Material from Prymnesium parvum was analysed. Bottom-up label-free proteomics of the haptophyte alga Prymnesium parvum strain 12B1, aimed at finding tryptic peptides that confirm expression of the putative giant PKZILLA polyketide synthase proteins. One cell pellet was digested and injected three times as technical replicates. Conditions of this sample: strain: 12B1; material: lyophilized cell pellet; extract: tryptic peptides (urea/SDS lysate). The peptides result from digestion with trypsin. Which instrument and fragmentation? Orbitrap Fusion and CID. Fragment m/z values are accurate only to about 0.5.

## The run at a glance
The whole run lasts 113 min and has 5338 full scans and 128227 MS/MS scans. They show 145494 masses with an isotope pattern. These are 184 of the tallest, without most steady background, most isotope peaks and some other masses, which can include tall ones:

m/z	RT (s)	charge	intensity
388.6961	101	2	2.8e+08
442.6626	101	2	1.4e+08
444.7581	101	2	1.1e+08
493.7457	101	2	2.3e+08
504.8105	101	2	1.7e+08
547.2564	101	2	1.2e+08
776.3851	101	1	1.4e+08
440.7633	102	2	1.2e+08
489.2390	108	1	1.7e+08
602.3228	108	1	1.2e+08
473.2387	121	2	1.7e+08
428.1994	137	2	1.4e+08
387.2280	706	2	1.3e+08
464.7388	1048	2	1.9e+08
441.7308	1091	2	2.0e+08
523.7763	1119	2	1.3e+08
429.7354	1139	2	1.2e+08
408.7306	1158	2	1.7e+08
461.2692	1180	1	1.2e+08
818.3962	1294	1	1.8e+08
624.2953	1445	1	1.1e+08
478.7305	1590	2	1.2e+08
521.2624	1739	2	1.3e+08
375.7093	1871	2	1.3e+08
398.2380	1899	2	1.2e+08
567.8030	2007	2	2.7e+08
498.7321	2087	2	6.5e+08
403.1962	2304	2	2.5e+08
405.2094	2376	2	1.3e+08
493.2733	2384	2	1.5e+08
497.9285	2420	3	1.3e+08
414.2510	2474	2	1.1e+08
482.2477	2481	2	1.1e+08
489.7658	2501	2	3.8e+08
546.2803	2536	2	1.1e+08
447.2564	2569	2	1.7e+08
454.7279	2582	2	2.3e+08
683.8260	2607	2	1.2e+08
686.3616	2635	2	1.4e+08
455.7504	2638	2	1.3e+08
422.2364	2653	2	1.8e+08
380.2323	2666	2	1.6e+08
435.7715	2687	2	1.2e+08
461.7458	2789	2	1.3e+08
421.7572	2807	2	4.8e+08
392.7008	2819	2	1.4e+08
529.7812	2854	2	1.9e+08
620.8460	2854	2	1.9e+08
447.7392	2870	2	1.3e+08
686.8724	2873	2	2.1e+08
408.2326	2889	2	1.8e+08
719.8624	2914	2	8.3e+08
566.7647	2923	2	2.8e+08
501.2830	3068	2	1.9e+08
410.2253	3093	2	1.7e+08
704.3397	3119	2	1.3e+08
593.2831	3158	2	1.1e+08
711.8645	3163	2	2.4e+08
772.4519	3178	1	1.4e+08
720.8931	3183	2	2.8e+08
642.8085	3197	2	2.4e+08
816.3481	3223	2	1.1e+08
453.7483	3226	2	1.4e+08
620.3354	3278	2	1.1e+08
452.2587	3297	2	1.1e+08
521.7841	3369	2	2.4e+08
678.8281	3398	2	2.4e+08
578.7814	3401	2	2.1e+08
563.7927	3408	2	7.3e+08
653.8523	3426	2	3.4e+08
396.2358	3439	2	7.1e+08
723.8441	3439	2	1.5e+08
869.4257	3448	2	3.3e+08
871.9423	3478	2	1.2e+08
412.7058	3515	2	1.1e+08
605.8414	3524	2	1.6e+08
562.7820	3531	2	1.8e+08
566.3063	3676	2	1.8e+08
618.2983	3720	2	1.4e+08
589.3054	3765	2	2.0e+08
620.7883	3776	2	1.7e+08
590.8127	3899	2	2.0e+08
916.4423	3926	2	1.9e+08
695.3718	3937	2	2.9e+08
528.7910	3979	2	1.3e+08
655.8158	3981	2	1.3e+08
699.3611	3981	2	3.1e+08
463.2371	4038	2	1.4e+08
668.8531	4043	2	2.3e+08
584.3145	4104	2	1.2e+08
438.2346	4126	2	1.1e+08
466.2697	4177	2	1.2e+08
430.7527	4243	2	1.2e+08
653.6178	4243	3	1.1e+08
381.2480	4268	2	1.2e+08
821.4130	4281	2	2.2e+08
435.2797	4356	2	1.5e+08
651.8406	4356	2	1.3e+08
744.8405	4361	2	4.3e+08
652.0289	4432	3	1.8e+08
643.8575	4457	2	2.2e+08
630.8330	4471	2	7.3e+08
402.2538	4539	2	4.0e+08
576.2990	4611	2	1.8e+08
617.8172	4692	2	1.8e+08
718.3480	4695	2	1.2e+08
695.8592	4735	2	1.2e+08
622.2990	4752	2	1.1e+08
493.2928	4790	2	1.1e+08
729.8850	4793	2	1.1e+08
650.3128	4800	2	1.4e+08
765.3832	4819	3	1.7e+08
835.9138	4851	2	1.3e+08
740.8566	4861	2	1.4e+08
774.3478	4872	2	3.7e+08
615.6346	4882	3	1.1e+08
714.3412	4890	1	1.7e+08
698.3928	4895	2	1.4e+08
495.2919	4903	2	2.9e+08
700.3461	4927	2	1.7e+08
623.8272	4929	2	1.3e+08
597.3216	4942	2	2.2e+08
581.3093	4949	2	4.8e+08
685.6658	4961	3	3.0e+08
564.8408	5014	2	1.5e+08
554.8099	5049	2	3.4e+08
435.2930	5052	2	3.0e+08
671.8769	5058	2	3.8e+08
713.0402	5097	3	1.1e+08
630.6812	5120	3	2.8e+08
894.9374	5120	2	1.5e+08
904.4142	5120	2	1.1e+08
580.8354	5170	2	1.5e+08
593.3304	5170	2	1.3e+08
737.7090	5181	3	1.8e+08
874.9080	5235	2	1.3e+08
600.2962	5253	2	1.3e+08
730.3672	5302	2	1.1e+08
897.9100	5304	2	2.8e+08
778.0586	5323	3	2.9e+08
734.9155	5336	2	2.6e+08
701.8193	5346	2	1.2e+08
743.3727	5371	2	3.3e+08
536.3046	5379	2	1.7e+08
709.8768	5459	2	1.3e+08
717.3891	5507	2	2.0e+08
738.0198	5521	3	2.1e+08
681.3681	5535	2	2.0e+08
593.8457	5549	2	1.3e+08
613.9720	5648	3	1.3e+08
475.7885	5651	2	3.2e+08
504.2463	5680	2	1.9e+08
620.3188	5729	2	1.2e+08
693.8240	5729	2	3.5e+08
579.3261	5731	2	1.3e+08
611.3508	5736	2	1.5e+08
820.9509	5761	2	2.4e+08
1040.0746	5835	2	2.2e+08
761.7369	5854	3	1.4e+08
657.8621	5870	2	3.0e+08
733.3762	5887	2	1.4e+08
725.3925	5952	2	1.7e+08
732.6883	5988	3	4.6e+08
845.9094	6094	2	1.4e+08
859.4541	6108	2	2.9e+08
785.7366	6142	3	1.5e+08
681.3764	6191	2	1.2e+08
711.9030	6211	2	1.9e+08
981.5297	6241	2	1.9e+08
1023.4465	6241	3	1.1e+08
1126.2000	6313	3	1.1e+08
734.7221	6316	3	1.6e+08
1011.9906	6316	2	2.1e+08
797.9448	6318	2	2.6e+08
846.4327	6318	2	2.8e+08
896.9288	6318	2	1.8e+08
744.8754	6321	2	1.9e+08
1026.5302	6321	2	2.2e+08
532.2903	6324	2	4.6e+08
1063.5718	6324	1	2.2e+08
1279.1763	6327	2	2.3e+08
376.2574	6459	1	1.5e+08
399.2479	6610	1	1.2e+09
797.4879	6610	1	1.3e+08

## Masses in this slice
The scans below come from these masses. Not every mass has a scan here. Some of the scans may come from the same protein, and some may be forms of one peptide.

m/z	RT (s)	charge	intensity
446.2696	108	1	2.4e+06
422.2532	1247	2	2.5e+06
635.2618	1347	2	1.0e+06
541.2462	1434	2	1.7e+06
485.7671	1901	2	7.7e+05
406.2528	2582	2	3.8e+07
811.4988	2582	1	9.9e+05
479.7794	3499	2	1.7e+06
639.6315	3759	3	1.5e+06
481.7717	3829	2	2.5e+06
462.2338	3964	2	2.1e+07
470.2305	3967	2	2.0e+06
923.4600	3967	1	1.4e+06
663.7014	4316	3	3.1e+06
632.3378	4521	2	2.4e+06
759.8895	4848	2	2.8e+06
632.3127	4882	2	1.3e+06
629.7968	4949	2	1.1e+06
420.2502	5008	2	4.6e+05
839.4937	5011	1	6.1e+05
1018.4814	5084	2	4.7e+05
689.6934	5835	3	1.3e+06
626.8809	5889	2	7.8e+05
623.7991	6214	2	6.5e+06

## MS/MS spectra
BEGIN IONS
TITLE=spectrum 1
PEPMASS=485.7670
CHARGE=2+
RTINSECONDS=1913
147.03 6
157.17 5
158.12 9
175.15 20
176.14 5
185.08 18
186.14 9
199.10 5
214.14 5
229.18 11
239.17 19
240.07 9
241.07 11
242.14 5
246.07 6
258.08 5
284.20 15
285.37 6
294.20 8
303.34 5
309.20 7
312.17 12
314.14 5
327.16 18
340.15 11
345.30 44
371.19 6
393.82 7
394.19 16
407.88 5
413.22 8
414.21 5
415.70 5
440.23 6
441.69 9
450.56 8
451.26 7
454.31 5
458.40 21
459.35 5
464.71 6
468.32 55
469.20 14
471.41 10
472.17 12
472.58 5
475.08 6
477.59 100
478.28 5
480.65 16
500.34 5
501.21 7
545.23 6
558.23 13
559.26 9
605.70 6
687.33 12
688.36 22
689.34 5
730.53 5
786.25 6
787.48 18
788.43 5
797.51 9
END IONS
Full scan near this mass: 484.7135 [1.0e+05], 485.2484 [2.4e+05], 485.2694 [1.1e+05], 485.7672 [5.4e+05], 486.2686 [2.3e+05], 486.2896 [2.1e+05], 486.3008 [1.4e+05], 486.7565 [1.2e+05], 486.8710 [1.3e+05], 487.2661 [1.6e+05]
Top hit: ALVESPGAAR [confident, 99%]
Protein: Aminopeptidase N (AB1Y20_008908, A0AB34K2L6)
Peak assignments: y1-17 158.12; y1 175.15; b2 185.08; y2-17 229.18; y2 246.07; b3 284.20; b4 413.22; y5-17 454.31; y5 471.41; precursor-17^2 477.59; b5 500.34; y6 558.23; y7 687.33

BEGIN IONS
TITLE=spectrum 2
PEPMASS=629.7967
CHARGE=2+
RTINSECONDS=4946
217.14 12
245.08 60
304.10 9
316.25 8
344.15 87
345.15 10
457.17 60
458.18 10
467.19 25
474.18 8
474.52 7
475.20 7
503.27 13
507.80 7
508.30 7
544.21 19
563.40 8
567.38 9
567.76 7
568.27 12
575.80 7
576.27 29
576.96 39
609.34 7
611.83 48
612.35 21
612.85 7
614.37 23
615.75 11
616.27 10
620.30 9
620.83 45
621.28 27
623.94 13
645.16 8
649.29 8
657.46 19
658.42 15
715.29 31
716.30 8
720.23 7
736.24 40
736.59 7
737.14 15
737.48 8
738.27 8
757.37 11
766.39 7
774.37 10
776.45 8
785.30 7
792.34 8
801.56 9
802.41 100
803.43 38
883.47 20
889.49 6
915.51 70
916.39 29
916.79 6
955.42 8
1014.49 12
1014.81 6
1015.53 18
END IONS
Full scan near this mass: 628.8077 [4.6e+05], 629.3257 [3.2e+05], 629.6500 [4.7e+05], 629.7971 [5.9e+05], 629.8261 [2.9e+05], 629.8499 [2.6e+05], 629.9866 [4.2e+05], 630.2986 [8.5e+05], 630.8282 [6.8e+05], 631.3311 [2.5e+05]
Top hit: DEVLSTFYER [confident, 99%]
Protein: Aminopeptidase N (AB1Y20_008908, A0AB34K2L6)
Peak assignments: a2 217.14; b2 245.08; y2 304.10; a3 316.25; b3 344.15; b4 457.17; b4 M+1 458.18; y3 467.19; y8^2 507.80; b5 544.21; y4 614.37; precursor-18^2 620.83; b6 645.16; y5 715.29; y5 M+1 716.30; b7-18 774.37; y6-17 785.30; b7 792.34; y6 802.41; y6 M+1 803.43; y7 915.51; y7 M+1 916.39; b8 955.42; y8 1014.49

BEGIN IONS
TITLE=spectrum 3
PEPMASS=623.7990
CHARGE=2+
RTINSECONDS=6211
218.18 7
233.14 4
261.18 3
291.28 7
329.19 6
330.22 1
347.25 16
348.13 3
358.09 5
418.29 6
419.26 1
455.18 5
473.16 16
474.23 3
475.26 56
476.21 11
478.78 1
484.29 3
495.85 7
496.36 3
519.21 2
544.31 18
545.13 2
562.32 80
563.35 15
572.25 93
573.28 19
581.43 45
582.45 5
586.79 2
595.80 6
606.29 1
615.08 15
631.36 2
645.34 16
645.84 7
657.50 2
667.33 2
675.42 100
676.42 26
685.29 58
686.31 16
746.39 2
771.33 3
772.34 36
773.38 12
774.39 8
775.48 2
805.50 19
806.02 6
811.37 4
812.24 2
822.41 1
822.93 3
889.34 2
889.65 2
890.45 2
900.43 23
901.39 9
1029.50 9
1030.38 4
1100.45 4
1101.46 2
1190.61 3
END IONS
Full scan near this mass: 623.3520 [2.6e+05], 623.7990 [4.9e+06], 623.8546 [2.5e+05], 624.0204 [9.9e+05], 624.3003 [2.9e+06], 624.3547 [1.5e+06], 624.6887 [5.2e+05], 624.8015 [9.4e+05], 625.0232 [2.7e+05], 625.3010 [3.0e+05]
Top hit: C(+39.99)ITDVLSGAEAK [leaning, 70%]
Protein: Ribosomal protein (AB1Y20_002405, A0AB34J902), if the peptide is right
Peak assignments: y2 218.18; y3 347.25; b3 358.09; y4 418.29; y4 M+1 419.26; b4-18 455.18; b4 473.16; b4 M+1 474.23; y5 475.26; y5 M+1 476.21; y10^2 495.85; y6-18 or a5 544.31; y6 562.32; y6 M+1 563.35; b5 572.25; b5 M+1 573.28; precursor-18^2 615.08; b6-18 667.33; y7 675.42; y7 M+1 676.42; b6 685.29; b6 M+1 686.31; b7 772.34; b7 M+1 773.38; b8-18 811.37; b8-18 M+1 812.24; y9 889.34; b9 900.43; b9 M+1 901.39; b10 1029.50; b10 M+1 1030.38; b11 1100.45; b11 M+1 1101.46

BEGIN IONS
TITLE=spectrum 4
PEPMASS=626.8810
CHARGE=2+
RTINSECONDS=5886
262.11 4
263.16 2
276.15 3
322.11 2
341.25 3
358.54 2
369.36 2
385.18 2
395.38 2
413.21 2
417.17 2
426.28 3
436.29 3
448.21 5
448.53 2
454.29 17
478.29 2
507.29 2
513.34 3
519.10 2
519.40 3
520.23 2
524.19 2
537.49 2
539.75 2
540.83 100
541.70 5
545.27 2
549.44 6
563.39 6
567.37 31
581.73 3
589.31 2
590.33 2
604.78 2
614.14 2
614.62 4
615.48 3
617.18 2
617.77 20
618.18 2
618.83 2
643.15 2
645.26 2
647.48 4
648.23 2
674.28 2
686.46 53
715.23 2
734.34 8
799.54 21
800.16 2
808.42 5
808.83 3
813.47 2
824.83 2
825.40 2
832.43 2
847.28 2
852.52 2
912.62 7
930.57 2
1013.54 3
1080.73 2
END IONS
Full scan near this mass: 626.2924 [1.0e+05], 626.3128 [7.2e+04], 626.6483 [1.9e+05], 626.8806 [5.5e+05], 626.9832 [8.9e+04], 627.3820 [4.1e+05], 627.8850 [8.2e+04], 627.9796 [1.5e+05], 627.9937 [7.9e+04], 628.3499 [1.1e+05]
Top hit: ATPALLPSLLTR [confident, 99%]
Protein: Ubiquinone biosynthesis protein (AB1Y20_005610, A0AB34J6P0)
Peak assignments: y2 276.15; b4 341.25; a5 426.28; b5-18 436.29; b5 454.29; y10^2 540.83; b6-18 549.44; b6 567.37; precursor-18^2 617.77; y6 686.46; y7 799.54; y8 912.62; y10 1080.73

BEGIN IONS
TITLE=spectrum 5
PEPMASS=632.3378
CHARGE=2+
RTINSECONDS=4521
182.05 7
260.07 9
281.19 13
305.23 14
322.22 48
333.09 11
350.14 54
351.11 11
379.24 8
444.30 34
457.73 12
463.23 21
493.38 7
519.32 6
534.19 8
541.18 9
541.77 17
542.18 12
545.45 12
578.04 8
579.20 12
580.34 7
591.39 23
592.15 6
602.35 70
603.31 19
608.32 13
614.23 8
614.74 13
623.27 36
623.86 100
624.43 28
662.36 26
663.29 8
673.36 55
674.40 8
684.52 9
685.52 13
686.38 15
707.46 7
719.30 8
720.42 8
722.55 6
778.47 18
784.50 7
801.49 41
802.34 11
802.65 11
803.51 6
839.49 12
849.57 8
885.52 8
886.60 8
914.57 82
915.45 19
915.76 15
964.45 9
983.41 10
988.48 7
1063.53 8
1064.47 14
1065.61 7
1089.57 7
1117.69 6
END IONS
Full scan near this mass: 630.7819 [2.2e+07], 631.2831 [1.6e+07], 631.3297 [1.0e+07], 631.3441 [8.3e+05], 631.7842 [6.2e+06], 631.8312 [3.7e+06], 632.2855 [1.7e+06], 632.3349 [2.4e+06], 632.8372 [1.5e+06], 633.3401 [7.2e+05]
Top hit: WYLQAGTPTVK [confident, 99%]
Protein: Aminopeptidase N (AB1Y20_008908, A0AB34K2L6)
Peak assignments: a2 322.22; b2 350.14; b2 M+1 351.11; y4 444.30; y9^2 457.73; b3 463.23; y5 545.45; b4 591.39; y6 602.35; y6 M+1 603.31; precursor-18^2 623.27; b5 662.36; b5 M+1 663.29; y7 673.36; y7 M+1 674.40; b6 719.30; y8-17 784.50; y8 801.49; y8 M+1 802.34; y9 914.57; y9 M+1 915.45; a10 1089.57; b10 1117.69

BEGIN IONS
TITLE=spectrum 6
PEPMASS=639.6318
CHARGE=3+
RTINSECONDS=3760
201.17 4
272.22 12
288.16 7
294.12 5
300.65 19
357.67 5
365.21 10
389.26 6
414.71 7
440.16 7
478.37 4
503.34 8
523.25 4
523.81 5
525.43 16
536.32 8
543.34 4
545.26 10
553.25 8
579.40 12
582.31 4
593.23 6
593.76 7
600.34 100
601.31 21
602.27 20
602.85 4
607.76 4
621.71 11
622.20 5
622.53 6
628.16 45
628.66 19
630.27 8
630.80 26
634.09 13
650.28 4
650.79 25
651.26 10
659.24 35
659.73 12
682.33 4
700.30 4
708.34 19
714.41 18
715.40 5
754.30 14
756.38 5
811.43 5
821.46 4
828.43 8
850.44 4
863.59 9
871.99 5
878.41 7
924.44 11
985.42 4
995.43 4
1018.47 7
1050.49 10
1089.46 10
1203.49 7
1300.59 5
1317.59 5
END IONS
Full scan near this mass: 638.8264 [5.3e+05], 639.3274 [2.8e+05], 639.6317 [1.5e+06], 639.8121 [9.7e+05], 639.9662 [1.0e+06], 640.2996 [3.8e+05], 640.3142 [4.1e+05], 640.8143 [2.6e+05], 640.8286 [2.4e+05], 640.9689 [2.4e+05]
Top hit: SLMAHESFDANNPNTLR [confident, 99%]
Protein: Aminopeptidase N (AB1Y20_008908, A0AB34K2L6)
Peak assignments: b2 201.17; y2 288.16; y5^2 300.65; y6^2 357.67; y3 389.26; y7^2 414.71; y4 503.34; b10^2 545.26; y5-18 582.31; y5 600.34; y5 M+1 601.31; b6-18 651.26; b12^2 659.24; y6 714.41; y6 M+1 715.40; b7 756.38; y7-17 811.43; y7 828.43; b16^2 871.99; b9 1018.47; b10 1089.46; b11 1203.49; b12 1317.59

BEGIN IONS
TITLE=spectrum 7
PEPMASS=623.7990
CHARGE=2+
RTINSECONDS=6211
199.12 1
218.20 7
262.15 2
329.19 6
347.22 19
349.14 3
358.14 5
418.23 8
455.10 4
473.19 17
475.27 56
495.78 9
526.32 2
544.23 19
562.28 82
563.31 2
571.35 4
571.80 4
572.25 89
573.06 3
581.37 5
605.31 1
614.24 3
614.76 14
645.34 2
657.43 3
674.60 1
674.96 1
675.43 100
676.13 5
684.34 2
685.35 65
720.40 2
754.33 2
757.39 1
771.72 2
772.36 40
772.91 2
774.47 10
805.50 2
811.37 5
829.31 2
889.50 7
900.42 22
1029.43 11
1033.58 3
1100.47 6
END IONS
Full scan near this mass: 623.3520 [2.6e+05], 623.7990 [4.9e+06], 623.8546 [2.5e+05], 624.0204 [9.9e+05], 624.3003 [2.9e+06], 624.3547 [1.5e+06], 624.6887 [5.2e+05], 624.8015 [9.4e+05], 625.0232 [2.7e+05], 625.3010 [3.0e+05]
Top hit: C(+39.99)ITDVLSGAEAK [leaning, 70%]
Protein: Ribosomal protein (AB1Y20_002405, A0AB34J902), if the peptide is right
Peak assignments: y2 218.20; y3 347.22; b3 358.14; y4 418.23; b4-18 455.10; b4 473.19; y5 475.27; y10^2 495.78; a5 544.23; y6 562.28; y6 M+1 563.31; b5 572.25; b5 M+1 573.06; precursor-18^2 614.76; y7 675.43; b6 685.35; b7-18 754.33; y8-17 757.39; b7 772.36; y8 774.47; b8-18 811.37; b8 829.31; y9 889.50; b9 900.42; b10 1029.43; b11 1100.47

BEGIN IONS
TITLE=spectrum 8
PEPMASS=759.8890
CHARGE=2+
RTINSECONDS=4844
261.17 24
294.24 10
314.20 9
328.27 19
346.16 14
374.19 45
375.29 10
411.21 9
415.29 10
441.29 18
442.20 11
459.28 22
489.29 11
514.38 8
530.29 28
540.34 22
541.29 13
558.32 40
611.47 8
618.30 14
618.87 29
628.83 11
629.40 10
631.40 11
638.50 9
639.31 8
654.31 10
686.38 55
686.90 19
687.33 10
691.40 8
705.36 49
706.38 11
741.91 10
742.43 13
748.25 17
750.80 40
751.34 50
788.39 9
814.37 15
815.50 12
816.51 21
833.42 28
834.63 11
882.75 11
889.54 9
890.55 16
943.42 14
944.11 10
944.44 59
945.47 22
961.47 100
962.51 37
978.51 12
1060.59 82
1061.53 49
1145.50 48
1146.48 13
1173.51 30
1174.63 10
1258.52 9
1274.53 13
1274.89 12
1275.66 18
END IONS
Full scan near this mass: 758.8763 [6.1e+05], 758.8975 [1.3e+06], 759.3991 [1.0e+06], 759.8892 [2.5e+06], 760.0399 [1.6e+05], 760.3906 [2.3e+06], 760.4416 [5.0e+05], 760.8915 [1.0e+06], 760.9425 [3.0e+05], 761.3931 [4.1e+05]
Top hit: FPTLVQQSEDLGGK [confident, 99%]
Protein: Ribosomal protein (AB1Y20_002405, A0AB34J902)
Peak assignments: y3 261.17; b3-18 328.27; b3 346.16; y4 374.19; y4 M+1 375.29; b4-18 441.29; b4 459.28; y5 489.29; a5 530.29; b5-18 540.34; b5 558.32; y6 618.30; b6 686.38; y7 705.36; y7 M+1 706.38; precursor-18^2 751.34; b7 814.37; y8 833.42; y9-18 943.42; y9-17 944.44; y9-17 M+1 945.47; y9 961.47; y9 M+1 962.51; y10 1060.59; y10 M+1 1061.53; b10 1145.50; b10 M+1 1146.48; y11 1173.51; y11 M+1 1174.63; b11 1258.52; y12 1274.53

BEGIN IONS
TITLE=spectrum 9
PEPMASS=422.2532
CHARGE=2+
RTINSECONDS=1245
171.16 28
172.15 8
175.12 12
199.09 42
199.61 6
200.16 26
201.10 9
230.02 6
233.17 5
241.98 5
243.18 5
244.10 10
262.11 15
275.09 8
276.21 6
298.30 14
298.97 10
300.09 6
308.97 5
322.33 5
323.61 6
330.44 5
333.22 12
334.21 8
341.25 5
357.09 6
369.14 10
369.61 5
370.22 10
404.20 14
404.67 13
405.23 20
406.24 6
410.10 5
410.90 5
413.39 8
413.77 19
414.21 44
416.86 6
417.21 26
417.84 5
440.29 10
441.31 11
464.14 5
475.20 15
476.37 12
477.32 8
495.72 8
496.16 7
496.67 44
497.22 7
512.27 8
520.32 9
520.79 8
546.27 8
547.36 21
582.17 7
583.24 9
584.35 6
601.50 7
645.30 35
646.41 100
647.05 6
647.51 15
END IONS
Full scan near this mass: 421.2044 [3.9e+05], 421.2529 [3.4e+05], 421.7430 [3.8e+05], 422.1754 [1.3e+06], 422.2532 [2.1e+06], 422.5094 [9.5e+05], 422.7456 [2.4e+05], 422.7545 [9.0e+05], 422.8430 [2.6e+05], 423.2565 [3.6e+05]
Top hit: VVVAAAASR [confident, 99%]
Protein: Photosystem II reaction center Psb28 protein (AB1Y20_009280, A0AB34K588)
Peak assignments: a2 171.16; y1 175.12; b2 199.09; y2-18 244.10; y2 262.11; b3 298.30; y3 333.22; a4 341.25; b4 369.14; y4 404.20; precursor-17^2 414.21; b5 440.29; y5 475.20; y6 546.27; y7 645.30

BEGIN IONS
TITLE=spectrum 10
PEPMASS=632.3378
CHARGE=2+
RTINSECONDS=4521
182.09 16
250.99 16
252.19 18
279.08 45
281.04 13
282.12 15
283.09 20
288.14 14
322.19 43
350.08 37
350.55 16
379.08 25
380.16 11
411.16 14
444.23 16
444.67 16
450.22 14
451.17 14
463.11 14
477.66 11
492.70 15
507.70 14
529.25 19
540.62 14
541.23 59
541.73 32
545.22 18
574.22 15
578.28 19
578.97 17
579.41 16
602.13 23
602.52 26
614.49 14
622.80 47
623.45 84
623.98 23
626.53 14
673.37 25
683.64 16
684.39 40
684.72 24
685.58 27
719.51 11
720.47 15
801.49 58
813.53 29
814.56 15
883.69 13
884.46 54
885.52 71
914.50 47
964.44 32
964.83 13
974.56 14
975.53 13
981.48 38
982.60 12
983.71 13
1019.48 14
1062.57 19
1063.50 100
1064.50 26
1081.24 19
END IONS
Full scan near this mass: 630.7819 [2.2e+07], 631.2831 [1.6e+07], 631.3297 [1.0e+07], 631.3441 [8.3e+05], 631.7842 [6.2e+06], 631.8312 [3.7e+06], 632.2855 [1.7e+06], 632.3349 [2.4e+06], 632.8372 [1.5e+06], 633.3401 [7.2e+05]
The same precursor as scan 5 and at about the same time. The peaks in common include scan 5's b3, b6, y4, y5, y6, y7, y8 and y9.
Top hit: WYLQAGTPTVK [confident, 99%]
Protein: Aminopeptidase N (AB1Y20_008908, A0AB34K2L6)
Peak assignments: a2 322.19; b2 350.08; y4 444.23; b3 463.11; y5 545.22; b4-17 574.22; y6 602.52; precursor-18^2 623.45; y7 673.37; b6 719.51; y8 801.49; y9 914.50

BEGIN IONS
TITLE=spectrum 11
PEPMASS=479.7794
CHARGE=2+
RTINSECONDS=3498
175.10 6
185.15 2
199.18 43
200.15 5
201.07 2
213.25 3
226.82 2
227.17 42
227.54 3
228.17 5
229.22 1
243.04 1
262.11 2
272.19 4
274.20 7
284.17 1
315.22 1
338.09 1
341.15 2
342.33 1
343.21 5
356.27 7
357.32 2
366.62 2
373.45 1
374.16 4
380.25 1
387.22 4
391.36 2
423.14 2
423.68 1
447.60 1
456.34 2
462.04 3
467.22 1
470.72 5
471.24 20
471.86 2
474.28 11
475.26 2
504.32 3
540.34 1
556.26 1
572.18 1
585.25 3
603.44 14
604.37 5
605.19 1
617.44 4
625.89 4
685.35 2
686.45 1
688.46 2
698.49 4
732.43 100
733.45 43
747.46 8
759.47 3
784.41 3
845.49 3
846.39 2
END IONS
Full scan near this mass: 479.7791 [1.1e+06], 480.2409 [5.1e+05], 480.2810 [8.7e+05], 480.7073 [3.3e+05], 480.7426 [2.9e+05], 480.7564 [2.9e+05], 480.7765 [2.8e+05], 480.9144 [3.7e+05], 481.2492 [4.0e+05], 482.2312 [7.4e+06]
Top hit: LIEESLVR [confident, 99%]
Protein: BolA-like protein (AB1Y20_020878, A0AB34JY67)
Peak assignments: y1 175.10; a2 199.18; b2 227.17; y2 274.20; b3 356.27; b3 M+1 357.32; y3 387.22; y4-18 456.34; y4 474.28; y4 M+1 475.26; y5-18 585.25; y5 603.44; y5 M+1 604.37; b6 685.35; b6 M+1 686.45; y6 732.43; y6 M+1 733.45; b7 784.41; y7 845.49

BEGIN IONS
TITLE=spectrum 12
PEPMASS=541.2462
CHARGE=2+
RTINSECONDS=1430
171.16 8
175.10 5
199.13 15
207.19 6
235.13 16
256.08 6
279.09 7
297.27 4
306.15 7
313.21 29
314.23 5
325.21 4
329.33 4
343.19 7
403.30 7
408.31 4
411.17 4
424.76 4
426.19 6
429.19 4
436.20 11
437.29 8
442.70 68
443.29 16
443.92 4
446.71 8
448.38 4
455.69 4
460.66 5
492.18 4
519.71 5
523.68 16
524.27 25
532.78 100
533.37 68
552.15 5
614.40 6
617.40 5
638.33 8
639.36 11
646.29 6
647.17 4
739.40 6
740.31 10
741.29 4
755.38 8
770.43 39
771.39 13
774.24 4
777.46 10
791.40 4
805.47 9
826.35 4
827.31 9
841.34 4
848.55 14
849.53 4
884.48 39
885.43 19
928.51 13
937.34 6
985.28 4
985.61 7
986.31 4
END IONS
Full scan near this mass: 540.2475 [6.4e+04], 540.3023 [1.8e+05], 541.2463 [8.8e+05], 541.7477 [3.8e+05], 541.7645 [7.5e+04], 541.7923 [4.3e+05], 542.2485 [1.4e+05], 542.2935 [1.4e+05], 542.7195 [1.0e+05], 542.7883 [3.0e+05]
Top hit: no reliable match

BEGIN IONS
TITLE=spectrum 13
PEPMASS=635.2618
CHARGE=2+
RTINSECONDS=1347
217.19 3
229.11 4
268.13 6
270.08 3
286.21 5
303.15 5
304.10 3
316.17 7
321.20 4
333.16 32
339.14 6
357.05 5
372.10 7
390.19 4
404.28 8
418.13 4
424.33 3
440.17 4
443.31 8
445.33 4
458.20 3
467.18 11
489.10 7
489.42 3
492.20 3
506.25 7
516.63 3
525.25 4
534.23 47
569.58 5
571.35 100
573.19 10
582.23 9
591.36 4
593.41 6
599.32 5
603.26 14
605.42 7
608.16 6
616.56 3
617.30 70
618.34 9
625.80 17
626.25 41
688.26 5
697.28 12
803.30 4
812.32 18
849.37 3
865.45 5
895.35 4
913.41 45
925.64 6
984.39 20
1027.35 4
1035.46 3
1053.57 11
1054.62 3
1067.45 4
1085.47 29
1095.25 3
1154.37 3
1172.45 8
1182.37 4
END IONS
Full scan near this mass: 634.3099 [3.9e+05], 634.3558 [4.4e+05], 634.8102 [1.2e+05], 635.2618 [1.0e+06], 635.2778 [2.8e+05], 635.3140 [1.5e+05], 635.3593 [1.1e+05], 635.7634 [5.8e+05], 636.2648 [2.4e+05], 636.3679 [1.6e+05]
Top hit: PSTATDDDYER [confident, 99%]
Protein: Aminopeptidase N (AB1Y20_008908, A0AB34K2L6)
Peak assignments: b3-18 268.13; b4-18 339.14; b4 357.05; b5-18 440.17; b5 458.20; y3 467.18; y9-18^2 534.23; b6 573.19; y4 582.23; precursor-18^2 626.25; b7 688.26; y5 697.28; b8 803.30; y6 812.32; y7-18 895.35; y7 913.41; y8 984.39; y9 1085.47; y10-18 1154.37; y10 1172.45

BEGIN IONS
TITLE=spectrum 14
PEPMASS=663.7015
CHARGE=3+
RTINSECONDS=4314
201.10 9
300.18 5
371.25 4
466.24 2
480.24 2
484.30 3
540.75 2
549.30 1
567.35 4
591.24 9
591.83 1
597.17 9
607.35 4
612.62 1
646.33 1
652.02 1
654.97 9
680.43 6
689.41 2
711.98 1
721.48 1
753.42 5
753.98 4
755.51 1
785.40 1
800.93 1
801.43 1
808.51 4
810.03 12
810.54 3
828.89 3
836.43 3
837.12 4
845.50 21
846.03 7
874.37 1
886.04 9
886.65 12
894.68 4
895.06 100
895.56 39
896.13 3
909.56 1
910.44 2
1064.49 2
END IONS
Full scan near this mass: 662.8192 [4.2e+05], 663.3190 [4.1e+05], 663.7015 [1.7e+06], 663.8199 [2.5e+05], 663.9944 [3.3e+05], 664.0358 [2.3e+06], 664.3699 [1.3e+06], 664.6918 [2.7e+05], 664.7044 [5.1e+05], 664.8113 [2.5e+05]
Top hit: TVVAIKPQENTQLSGLYK [confident, 99%]
Protein: Aminopeptidase N (AB1Y20_008908, A0AB34K2L6)
Peak assignments: b2 201.10; b3 300.18; b4 371.25; y4 480.24; b5 484.30; y5 567.35; b11^2 or y16-18^3 591.24; y16^3 597.17; y6 680.43; y13^2 753.42; y7 808.51; y14^2 810.03; y15-18^2 836.43; y15^2 845.50; y16-18^2 886.04; y16^2 895.06

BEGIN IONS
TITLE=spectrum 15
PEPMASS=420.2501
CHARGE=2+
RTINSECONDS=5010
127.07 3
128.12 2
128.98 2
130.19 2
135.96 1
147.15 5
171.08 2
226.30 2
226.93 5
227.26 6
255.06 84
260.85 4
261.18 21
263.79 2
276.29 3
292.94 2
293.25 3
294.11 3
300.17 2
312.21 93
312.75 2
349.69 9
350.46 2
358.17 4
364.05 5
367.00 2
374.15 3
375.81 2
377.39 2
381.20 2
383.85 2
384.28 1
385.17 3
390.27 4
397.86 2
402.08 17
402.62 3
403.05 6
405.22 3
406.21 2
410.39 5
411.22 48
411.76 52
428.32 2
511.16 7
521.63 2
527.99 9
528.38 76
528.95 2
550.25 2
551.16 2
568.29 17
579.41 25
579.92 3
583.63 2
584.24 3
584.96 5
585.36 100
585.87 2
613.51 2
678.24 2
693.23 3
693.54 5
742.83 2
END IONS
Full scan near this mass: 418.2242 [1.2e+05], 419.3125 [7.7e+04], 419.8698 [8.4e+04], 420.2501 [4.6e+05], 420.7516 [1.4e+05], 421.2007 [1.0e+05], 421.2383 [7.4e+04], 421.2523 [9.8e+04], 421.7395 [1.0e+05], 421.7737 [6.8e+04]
Top hit: (+27.99)-LLGPGLNK [fairly confident, 90%]
Protein: Ribosomal protein (AB1Y20_002405, A0AB34J902)
Peak assignments: y1 147.15; a2 227.26; b2 255.06; y2 261.18; b3 312.21; y7^2 349.69; precursor-18^2 411.22; y5 528.38; y6-17 568.29; b6 579.41; y6 585.36; b7 693.54

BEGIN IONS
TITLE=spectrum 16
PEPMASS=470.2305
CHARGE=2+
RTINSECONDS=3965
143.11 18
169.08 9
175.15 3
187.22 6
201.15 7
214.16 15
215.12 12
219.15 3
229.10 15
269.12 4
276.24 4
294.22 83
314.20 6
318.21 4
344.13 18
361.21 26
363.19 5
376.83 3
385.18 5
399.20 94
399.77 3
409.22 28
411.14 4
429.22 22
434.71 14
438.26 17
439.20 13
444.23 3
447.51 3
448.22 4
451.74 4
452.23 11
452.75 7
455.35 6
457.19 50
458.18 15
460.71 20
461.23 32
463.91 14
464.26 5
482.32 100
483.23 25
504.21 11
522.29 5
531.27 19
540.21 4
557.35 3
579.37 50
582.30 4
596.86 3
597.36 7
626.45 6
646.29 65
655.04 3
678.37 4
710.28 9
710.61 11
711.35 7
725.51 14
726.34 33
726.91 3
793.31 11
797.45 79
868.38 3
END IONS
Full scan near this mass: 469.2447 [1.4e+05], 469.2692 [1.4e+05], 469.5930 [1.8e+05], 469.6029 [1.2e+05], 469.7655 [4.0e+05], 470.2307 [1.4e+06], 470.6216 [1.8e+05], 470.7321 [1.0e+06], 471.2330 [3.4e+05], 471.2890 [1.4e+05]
Top hit: AAAM(+15.99)GLDFK [confident, 99%]
Protein: Ribosomal protein (AB1Y20_002405, A0AB34J902)
Peak assignments: b2 143.11; b3 214.16; y2-18 276.24; y2 294.22; b4 361.21; y7^2 399.20; y3 409.22; y8^2 434.71; precursor-18^2 461.23; y4-18 504.21; y4 522.29; b6 531.27; y5 579.37; b7 646.29; y6 726.34; b8 793.31; y7 797.45; y8 868.38

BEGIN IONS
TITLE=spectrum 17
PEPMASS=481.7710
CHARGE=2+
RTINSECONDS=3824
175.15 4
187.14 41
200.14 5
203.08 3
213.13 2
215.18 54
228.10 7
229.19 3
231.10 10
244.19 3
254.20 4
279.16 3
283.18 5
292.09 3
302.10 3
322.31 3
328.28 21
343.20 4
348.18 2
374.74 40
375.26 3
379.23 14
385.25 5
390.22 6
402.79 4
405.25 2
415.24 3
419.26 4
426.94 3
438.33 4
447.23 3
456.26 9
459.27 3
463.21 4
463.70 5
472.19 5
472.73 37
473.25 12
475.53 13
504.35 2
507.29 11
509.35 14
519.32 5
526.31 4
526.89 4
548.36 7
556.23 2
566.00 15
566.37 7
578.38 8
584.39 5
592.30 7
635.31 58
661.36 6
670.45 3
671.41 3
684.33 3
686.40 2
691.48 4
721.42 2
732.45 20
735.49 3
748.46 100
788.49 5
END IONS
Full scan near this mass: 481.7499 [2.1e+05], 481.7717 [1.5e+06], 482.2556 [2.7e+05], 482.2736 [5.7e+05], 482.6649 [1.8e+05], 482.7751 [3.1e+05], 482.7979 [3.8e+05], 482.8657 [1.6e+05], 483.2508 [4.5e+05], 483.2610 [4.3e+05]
Top hit: TLLGAQGFR [confident, 99%]
Protein: Aminopeptidase N (AB1Y20_008908, A0AB34K2L6)
Peak assignments: y1 175.15; a2 187.14; b2 215.18; y2 322.31; b3 328.28; y7^2 374.74; y3 379.23; b4 385.25; b5-18 438.33; b5 456.26; precursor-18^2 472.73; y4 507.29; b6-18 566.37; y5 578.38; b6 584.39; y6 635.31; y7 748.46; b8 788.49

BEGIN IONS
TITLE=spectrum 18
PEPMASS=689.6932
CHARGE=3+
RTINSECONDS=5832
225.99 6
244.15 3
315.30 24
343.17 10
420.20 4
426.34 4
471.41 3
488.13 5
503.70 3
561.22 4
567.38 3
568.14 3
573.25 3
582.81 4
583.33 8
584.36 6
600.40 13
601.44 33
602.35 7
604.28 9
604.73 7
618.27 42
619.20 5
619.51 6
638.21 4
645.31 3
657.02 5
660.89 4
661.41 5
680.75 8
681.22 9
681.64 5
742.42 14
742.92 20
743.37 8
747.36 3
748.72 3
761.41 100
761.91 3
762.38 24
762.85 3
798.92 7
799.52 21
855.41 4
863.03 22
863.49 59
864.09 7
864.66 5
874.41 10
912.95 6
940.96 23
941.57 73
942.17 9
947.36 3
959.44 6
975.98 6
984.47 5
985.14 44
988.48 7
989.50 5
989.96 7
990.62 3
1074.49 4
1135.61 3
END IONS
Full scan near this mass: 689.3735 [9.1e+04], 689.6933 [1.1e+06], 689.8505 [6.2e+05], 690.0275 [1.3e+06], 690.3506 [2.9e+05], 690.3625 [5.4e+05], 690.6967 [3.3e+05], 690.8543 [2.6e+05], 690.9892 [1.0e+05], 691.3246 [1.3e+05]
Top hit: VSGVQLYLSDFERPVTEK [fairly confident, 90%]
Protein: Photosystem II reaction center Psb28 protein (AB1Y20_009280, A0AB34K588)
Peak assignments: b3 244.15; a4 315.30; b4 343.17; b5 471.41; b6-17 567.38; y5 573.25; y10^2 604.28; y12^2 742.42; b7 747.36; y13^2 798.92; y14^2 863.03; y16^2 940.96; y17^2 984.47; y8-17 988.48; y8-17 M+1 989.50

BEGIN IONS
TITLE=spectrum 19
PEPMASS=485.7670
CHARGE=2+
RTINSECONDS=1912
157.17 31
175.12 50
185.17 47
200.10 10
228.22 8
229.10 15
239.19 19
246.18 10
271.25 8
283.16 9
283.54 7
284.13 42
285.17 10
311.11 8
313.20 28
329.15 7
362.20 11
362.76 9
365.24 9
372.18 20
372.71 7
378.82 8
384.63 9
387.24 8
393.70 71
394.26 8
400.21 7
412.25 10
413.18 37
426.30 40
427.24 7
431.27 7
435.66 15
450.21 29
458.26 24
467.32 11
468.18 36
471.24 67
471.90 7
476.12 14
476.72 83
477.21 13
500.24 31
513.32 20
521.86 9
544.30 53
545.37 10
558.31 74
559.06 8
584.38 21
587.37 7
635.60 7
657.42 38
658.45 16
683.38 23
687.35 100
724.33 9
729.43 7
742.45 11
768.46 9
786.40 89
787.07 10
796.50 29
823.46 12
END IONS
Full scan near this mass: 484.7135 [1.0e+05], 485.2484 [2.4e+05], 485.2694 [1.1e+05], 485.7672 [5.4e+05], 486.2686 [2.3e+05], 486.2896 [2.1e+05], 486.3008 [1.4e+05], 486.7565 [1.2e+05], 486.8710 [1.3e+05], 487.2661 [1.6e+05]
Same precursor as scan 1 and at about the same time. Shared peaks include that scan's b3, b4, b5, y1, y2, y5, y6 and y7.
Top hit: ALVESPGAAR [confident, 99%]
Protein: Aminopeptidase N (AB1Y20_008908, A0AB34K2L6)
Peak assignments: a2 157.17; y1 175.12; b2 185.17; y2-18 228.22; y2-17 229.10; y2 246.18; b3 284.13; y8^2 393.70; b4 413.18; y9^2 450.21; y5 471.24; precursor-18^2 476.72; b5 500.24; y6 558.31; y7 687.35; a9 or y8-18 768.46; y8 786.40; b9 796.50

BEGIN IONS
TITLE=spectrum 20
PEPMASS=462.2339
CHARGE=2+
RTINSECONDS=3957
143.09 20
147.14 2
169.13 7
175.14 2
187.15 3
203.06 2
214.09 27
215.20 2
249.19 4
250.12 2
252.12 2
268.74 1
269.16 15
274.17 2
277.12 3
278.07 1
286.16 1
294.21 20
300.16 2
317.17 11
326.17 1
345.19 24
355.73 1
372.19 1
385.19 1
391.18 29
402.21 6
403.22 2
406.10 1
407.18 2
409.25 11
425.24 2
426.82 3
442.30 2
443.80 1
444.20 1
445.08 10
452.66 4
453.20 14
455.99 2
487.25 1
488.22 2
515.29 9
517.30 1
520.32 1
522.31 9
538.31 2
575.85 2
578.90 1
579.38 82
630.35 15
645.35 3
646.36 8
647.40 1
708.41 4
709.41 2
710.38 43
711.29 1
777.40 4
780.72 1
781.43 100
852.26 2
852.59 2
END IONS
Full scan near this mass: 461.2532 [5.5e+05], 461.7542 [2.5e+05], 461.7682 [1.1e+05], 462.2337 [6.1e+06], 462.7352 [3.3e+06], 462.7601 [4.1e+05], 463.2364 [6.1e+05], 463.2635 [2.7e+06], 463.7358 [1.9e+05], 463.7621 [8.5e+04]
Against scan 16, this peptide measures about 15.99 Da lighter. Recurring here: scan 16's b2, b3, y2, y3, y4 and y5. Shifted by that mass: scan 16's b4 to 345.19, b6 to 515.29, b7 to 630.35, b8 to 777.40, y6 to 710.38.
Top hit: AAAMGLDFK [confident, 99%]
Protein: Ribosomal protein (AB1Y20_002405, A0AB34J902)
Peak assignments: b2 143.09; b3 214.09; y2-17 277.12; y2 294.21; a4 317.17; b4 345.19; y3-18 or y7^2 391.18; b5 402.21; b5 M+1 403.22; y3 409.25; y8^2 426.82; precursor-18^2 453.20; b6 515.29; y4 522.31; y5 579.38; b7 630.35; y6 710.38; y6 M+1 711.29; b8 777.40; y7 781.43

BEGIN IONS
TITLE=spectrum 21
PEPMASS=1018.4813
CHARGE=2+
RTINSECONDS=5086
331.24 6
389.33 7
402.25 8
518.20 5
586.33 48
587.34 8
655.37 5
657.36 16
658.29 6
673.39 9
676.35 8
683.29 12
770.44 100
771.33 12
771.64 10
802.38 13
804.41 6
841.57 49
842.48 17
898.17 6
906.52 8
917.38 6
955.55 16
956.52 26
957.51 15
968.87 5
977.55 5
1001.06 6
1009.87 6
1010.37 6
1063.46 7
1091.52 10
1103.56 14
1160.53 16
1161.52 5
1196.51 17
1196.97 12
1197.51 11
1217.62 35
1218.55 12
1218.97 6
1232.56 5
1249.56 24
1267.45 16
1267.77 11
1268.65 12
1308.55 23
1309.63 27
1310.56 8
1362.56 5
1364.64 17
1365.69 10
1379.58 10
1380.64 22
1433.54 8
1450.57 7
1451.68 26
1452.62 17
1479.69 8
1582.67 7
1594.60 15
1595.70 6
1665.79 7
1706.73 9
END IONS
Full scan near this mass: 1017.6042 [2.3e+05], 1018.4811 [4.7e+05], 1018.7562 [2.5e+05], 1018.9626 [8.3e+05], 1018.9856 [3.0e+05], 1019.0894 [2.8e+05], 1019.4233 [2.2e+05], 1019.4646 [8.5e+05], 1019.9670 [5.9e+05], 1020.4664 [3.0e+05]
Top hit: VLLEMAAGC(+57.02)DATQTDALEK [fairly confident, 90%]
Protein: Aminopeptidase N (AB1Y20_008908, A0AB34K2L6)
Peak assignments: y3 389.33; b5 586.33; b5 M+1 587.34; b6 657.36; y6 676.35; y7 804.41; a9 917.38; y18^2 968.87; y10 1091.52; a11 1103.56; b12 1232.56; y12 1308.55; y13-17 1362.56; y13 1379.58; y14 1450.57

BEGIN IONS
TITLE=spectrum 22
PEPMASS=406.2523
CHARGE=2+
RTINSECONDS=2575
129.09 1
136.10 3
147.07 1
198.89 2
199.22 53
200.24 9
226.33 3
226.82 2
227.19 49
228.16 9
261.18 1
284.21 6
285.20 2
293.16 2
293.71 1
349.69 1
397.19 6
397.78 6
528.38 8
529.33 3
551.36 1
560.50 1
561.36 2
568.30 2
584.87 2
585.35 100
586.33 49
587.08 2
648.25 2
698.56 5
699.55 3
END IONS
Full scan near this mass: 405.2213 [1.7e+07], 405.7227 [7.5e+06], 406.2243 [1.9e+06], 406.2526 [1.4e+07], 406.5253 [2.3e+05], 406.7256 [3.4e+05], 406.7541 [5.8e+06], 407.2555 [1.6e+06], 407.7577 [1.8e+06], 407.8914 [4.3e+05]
Relative to scan 15, the neutral mass is about 28.00 Da lighter. The peaks in common include that scan's y2, y5 and y6. Moved by the same mass: scan 15's b2 to 227.19, b3 to 284.21, b6 to 551.36.
Top hit: LLGPGLNK [confident, 99%]
Protein: Ribosomal protein (AB1Y20_002405, A0AB34J902)
Peak assignments: a2 199.22; b2 227.19; y2 261.18; b3 284.21; precursor-18^2 397.19; y5 528.38; y5 M+1 529.33; b6 551.36; y6 585.35; y6 M+1 586.33; b7-17 648.25; y7 698.56

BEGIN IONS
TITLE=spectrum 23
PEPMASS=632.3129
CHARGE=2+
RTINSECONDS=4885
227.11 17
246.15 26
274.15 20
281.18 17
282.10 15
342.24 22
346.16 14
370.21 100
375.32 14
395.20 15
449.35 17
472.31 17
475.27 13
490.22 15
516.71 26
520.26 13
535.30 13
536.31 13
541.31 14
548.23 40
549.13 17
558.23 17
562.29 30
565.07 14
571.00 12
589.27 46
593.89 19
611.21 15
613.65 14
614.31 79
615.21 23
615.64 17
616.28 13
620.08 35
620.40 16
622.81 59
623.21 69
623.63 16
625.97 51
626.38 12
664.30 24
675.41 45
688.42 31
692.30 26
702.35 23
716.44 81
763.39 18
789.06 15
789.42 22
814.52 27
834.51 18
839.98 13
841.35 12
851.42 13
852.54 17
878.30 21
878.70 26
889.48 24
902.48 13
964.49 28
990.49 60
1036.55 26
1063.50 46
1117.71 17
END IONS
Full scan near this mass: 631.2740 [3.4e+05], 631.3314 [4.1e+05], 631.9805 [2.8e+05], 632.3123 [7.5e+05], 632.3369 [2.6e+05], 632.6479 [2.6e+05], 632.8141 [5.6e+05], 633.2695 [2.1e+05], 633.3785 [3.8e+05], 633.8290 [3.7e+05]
Top hit: C(+57.02)ITDVLSGAEAK [confident, 99%]
Protein: Ribosomal protein (AB1Y20_002405, A0AB34J902)
Peak assignments: a2 246.15; b2 274.15; b3 375.32; y5 475.27; b4 490.22; y6 562.29; b5 589.27; precursor-18^2 623.21; y7 675.41; b6 702.35; b7 789.42; y9 889.48; y10 990.49

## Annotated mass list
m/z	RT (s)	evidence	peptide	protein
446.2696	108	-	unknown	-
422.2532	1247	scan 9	VVVAAAASR	Photosystem II reaction center Psb28 protein (A0AB34K588)
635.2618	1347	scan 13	PSTATDDDYER	Aminopeptidase N (A0AB34K2L6)
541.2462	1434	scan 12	unknown	-
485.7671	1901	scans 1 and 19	ALVESPGAAR	Aminopeptidase N (A0AB34K2L6)
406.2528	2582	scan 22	LLGPGLNK	Ribosomal protein (A0AB34J902)
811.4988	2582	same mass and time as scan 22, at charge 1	LLGPGLNK	Ribosomal protein (A0AB34J902)
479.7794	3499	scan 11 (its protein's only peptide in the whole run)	LIEESLVR	BolA-like protein (A0AB34JY67) (rests on one peptide)
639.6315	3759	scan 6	SLMAHESFDANNPNTLR	Aminopeptidase N (A0AB34K2L6)
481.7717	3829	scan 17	TLLGAQGFR	Aminopeptidase N (A0AB34K2L6)
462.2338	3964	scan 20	AAAMGLDFK	Ribosomal protein (A0AB34J902)
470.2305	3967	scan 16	AAAM(+15.99)GLDFK	Ribosomal protein (A0AB34J902)
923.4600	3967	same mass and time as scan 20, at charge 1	AAAMGLDFK	Ribosomal protein (A0AB34J902)
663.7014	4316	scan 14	TVVAIKPQENTQLSGLYK	Aminopeptidase N (A0AB34K2L6)
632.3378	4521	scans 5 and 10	WYLQAGTPTVK	Aminopeptidase N (A0AB34K2L6)
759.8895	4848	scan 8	FPTLVQQSEDLGGK	Ribosomal protein (A0AB34J902)
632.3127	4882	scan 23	C(+57.02)ITDVLSGAEAK	Ribosomal protein (A0AB34J902)
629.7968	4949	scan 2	DEVLSTFYER	Aminopeptidase N (A0AB34K2L6)
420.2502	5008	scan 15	(+27.99)-LLGPGLNK	Ribosomal protein (A0AB34J902)
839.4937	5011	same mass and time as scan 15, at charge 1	(+27.99)-LLGPGLNK	Ribosomal protein (A0AB34J902)
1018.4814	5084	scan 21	VLLEMAAGC(+57.02)DATQTDALEK	Aminopeptidase N (A0AB34K2L6)
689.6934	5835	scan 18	VSGVQLYLSDFERPVTEK	Photosystem II reaction center Psb28 protein (A0AB34K588)
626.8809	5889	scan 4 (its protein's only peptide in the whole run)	ATPALLPSLLTR	Ubiquinone biosynthesis protein (A0AB34J6P0) (rests on one peptide)
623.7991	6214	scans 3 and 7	C(+39.99)ITDVLSGAEAK (uncertain)	Ribosomal protein (A0AB34J902), if the peptide is right

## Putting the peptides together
- Scans 1, 2, 5, 6, 10, 13, 14, 17, 19 and 21: 8 peptides of Aminopeptidase N (AB1Y20_008908, A0AB34K2L6). These scans cover residues 133-150, 319-329, 432-440, 478-488, 607-625, 755-774 and 805-821 of its 908 residues.
- Scans 8, 15, 16, 20, 22 and 23: 4 peptides of Ribosomal protein (AB1Y20_002405, A0AB34J902). These scans cover residues 12-23, 76-84, 122-129 and 133-146 of its 216 residues. Scans 3 and 7 may belong here too.
- Scans 9 and 18: 2 peptides of Photosystem II reaction center Psb28 protein (AB1Y20_009280, A0AB34K588). These scans cover residues 89-106 and 130-138 of its 206 residues.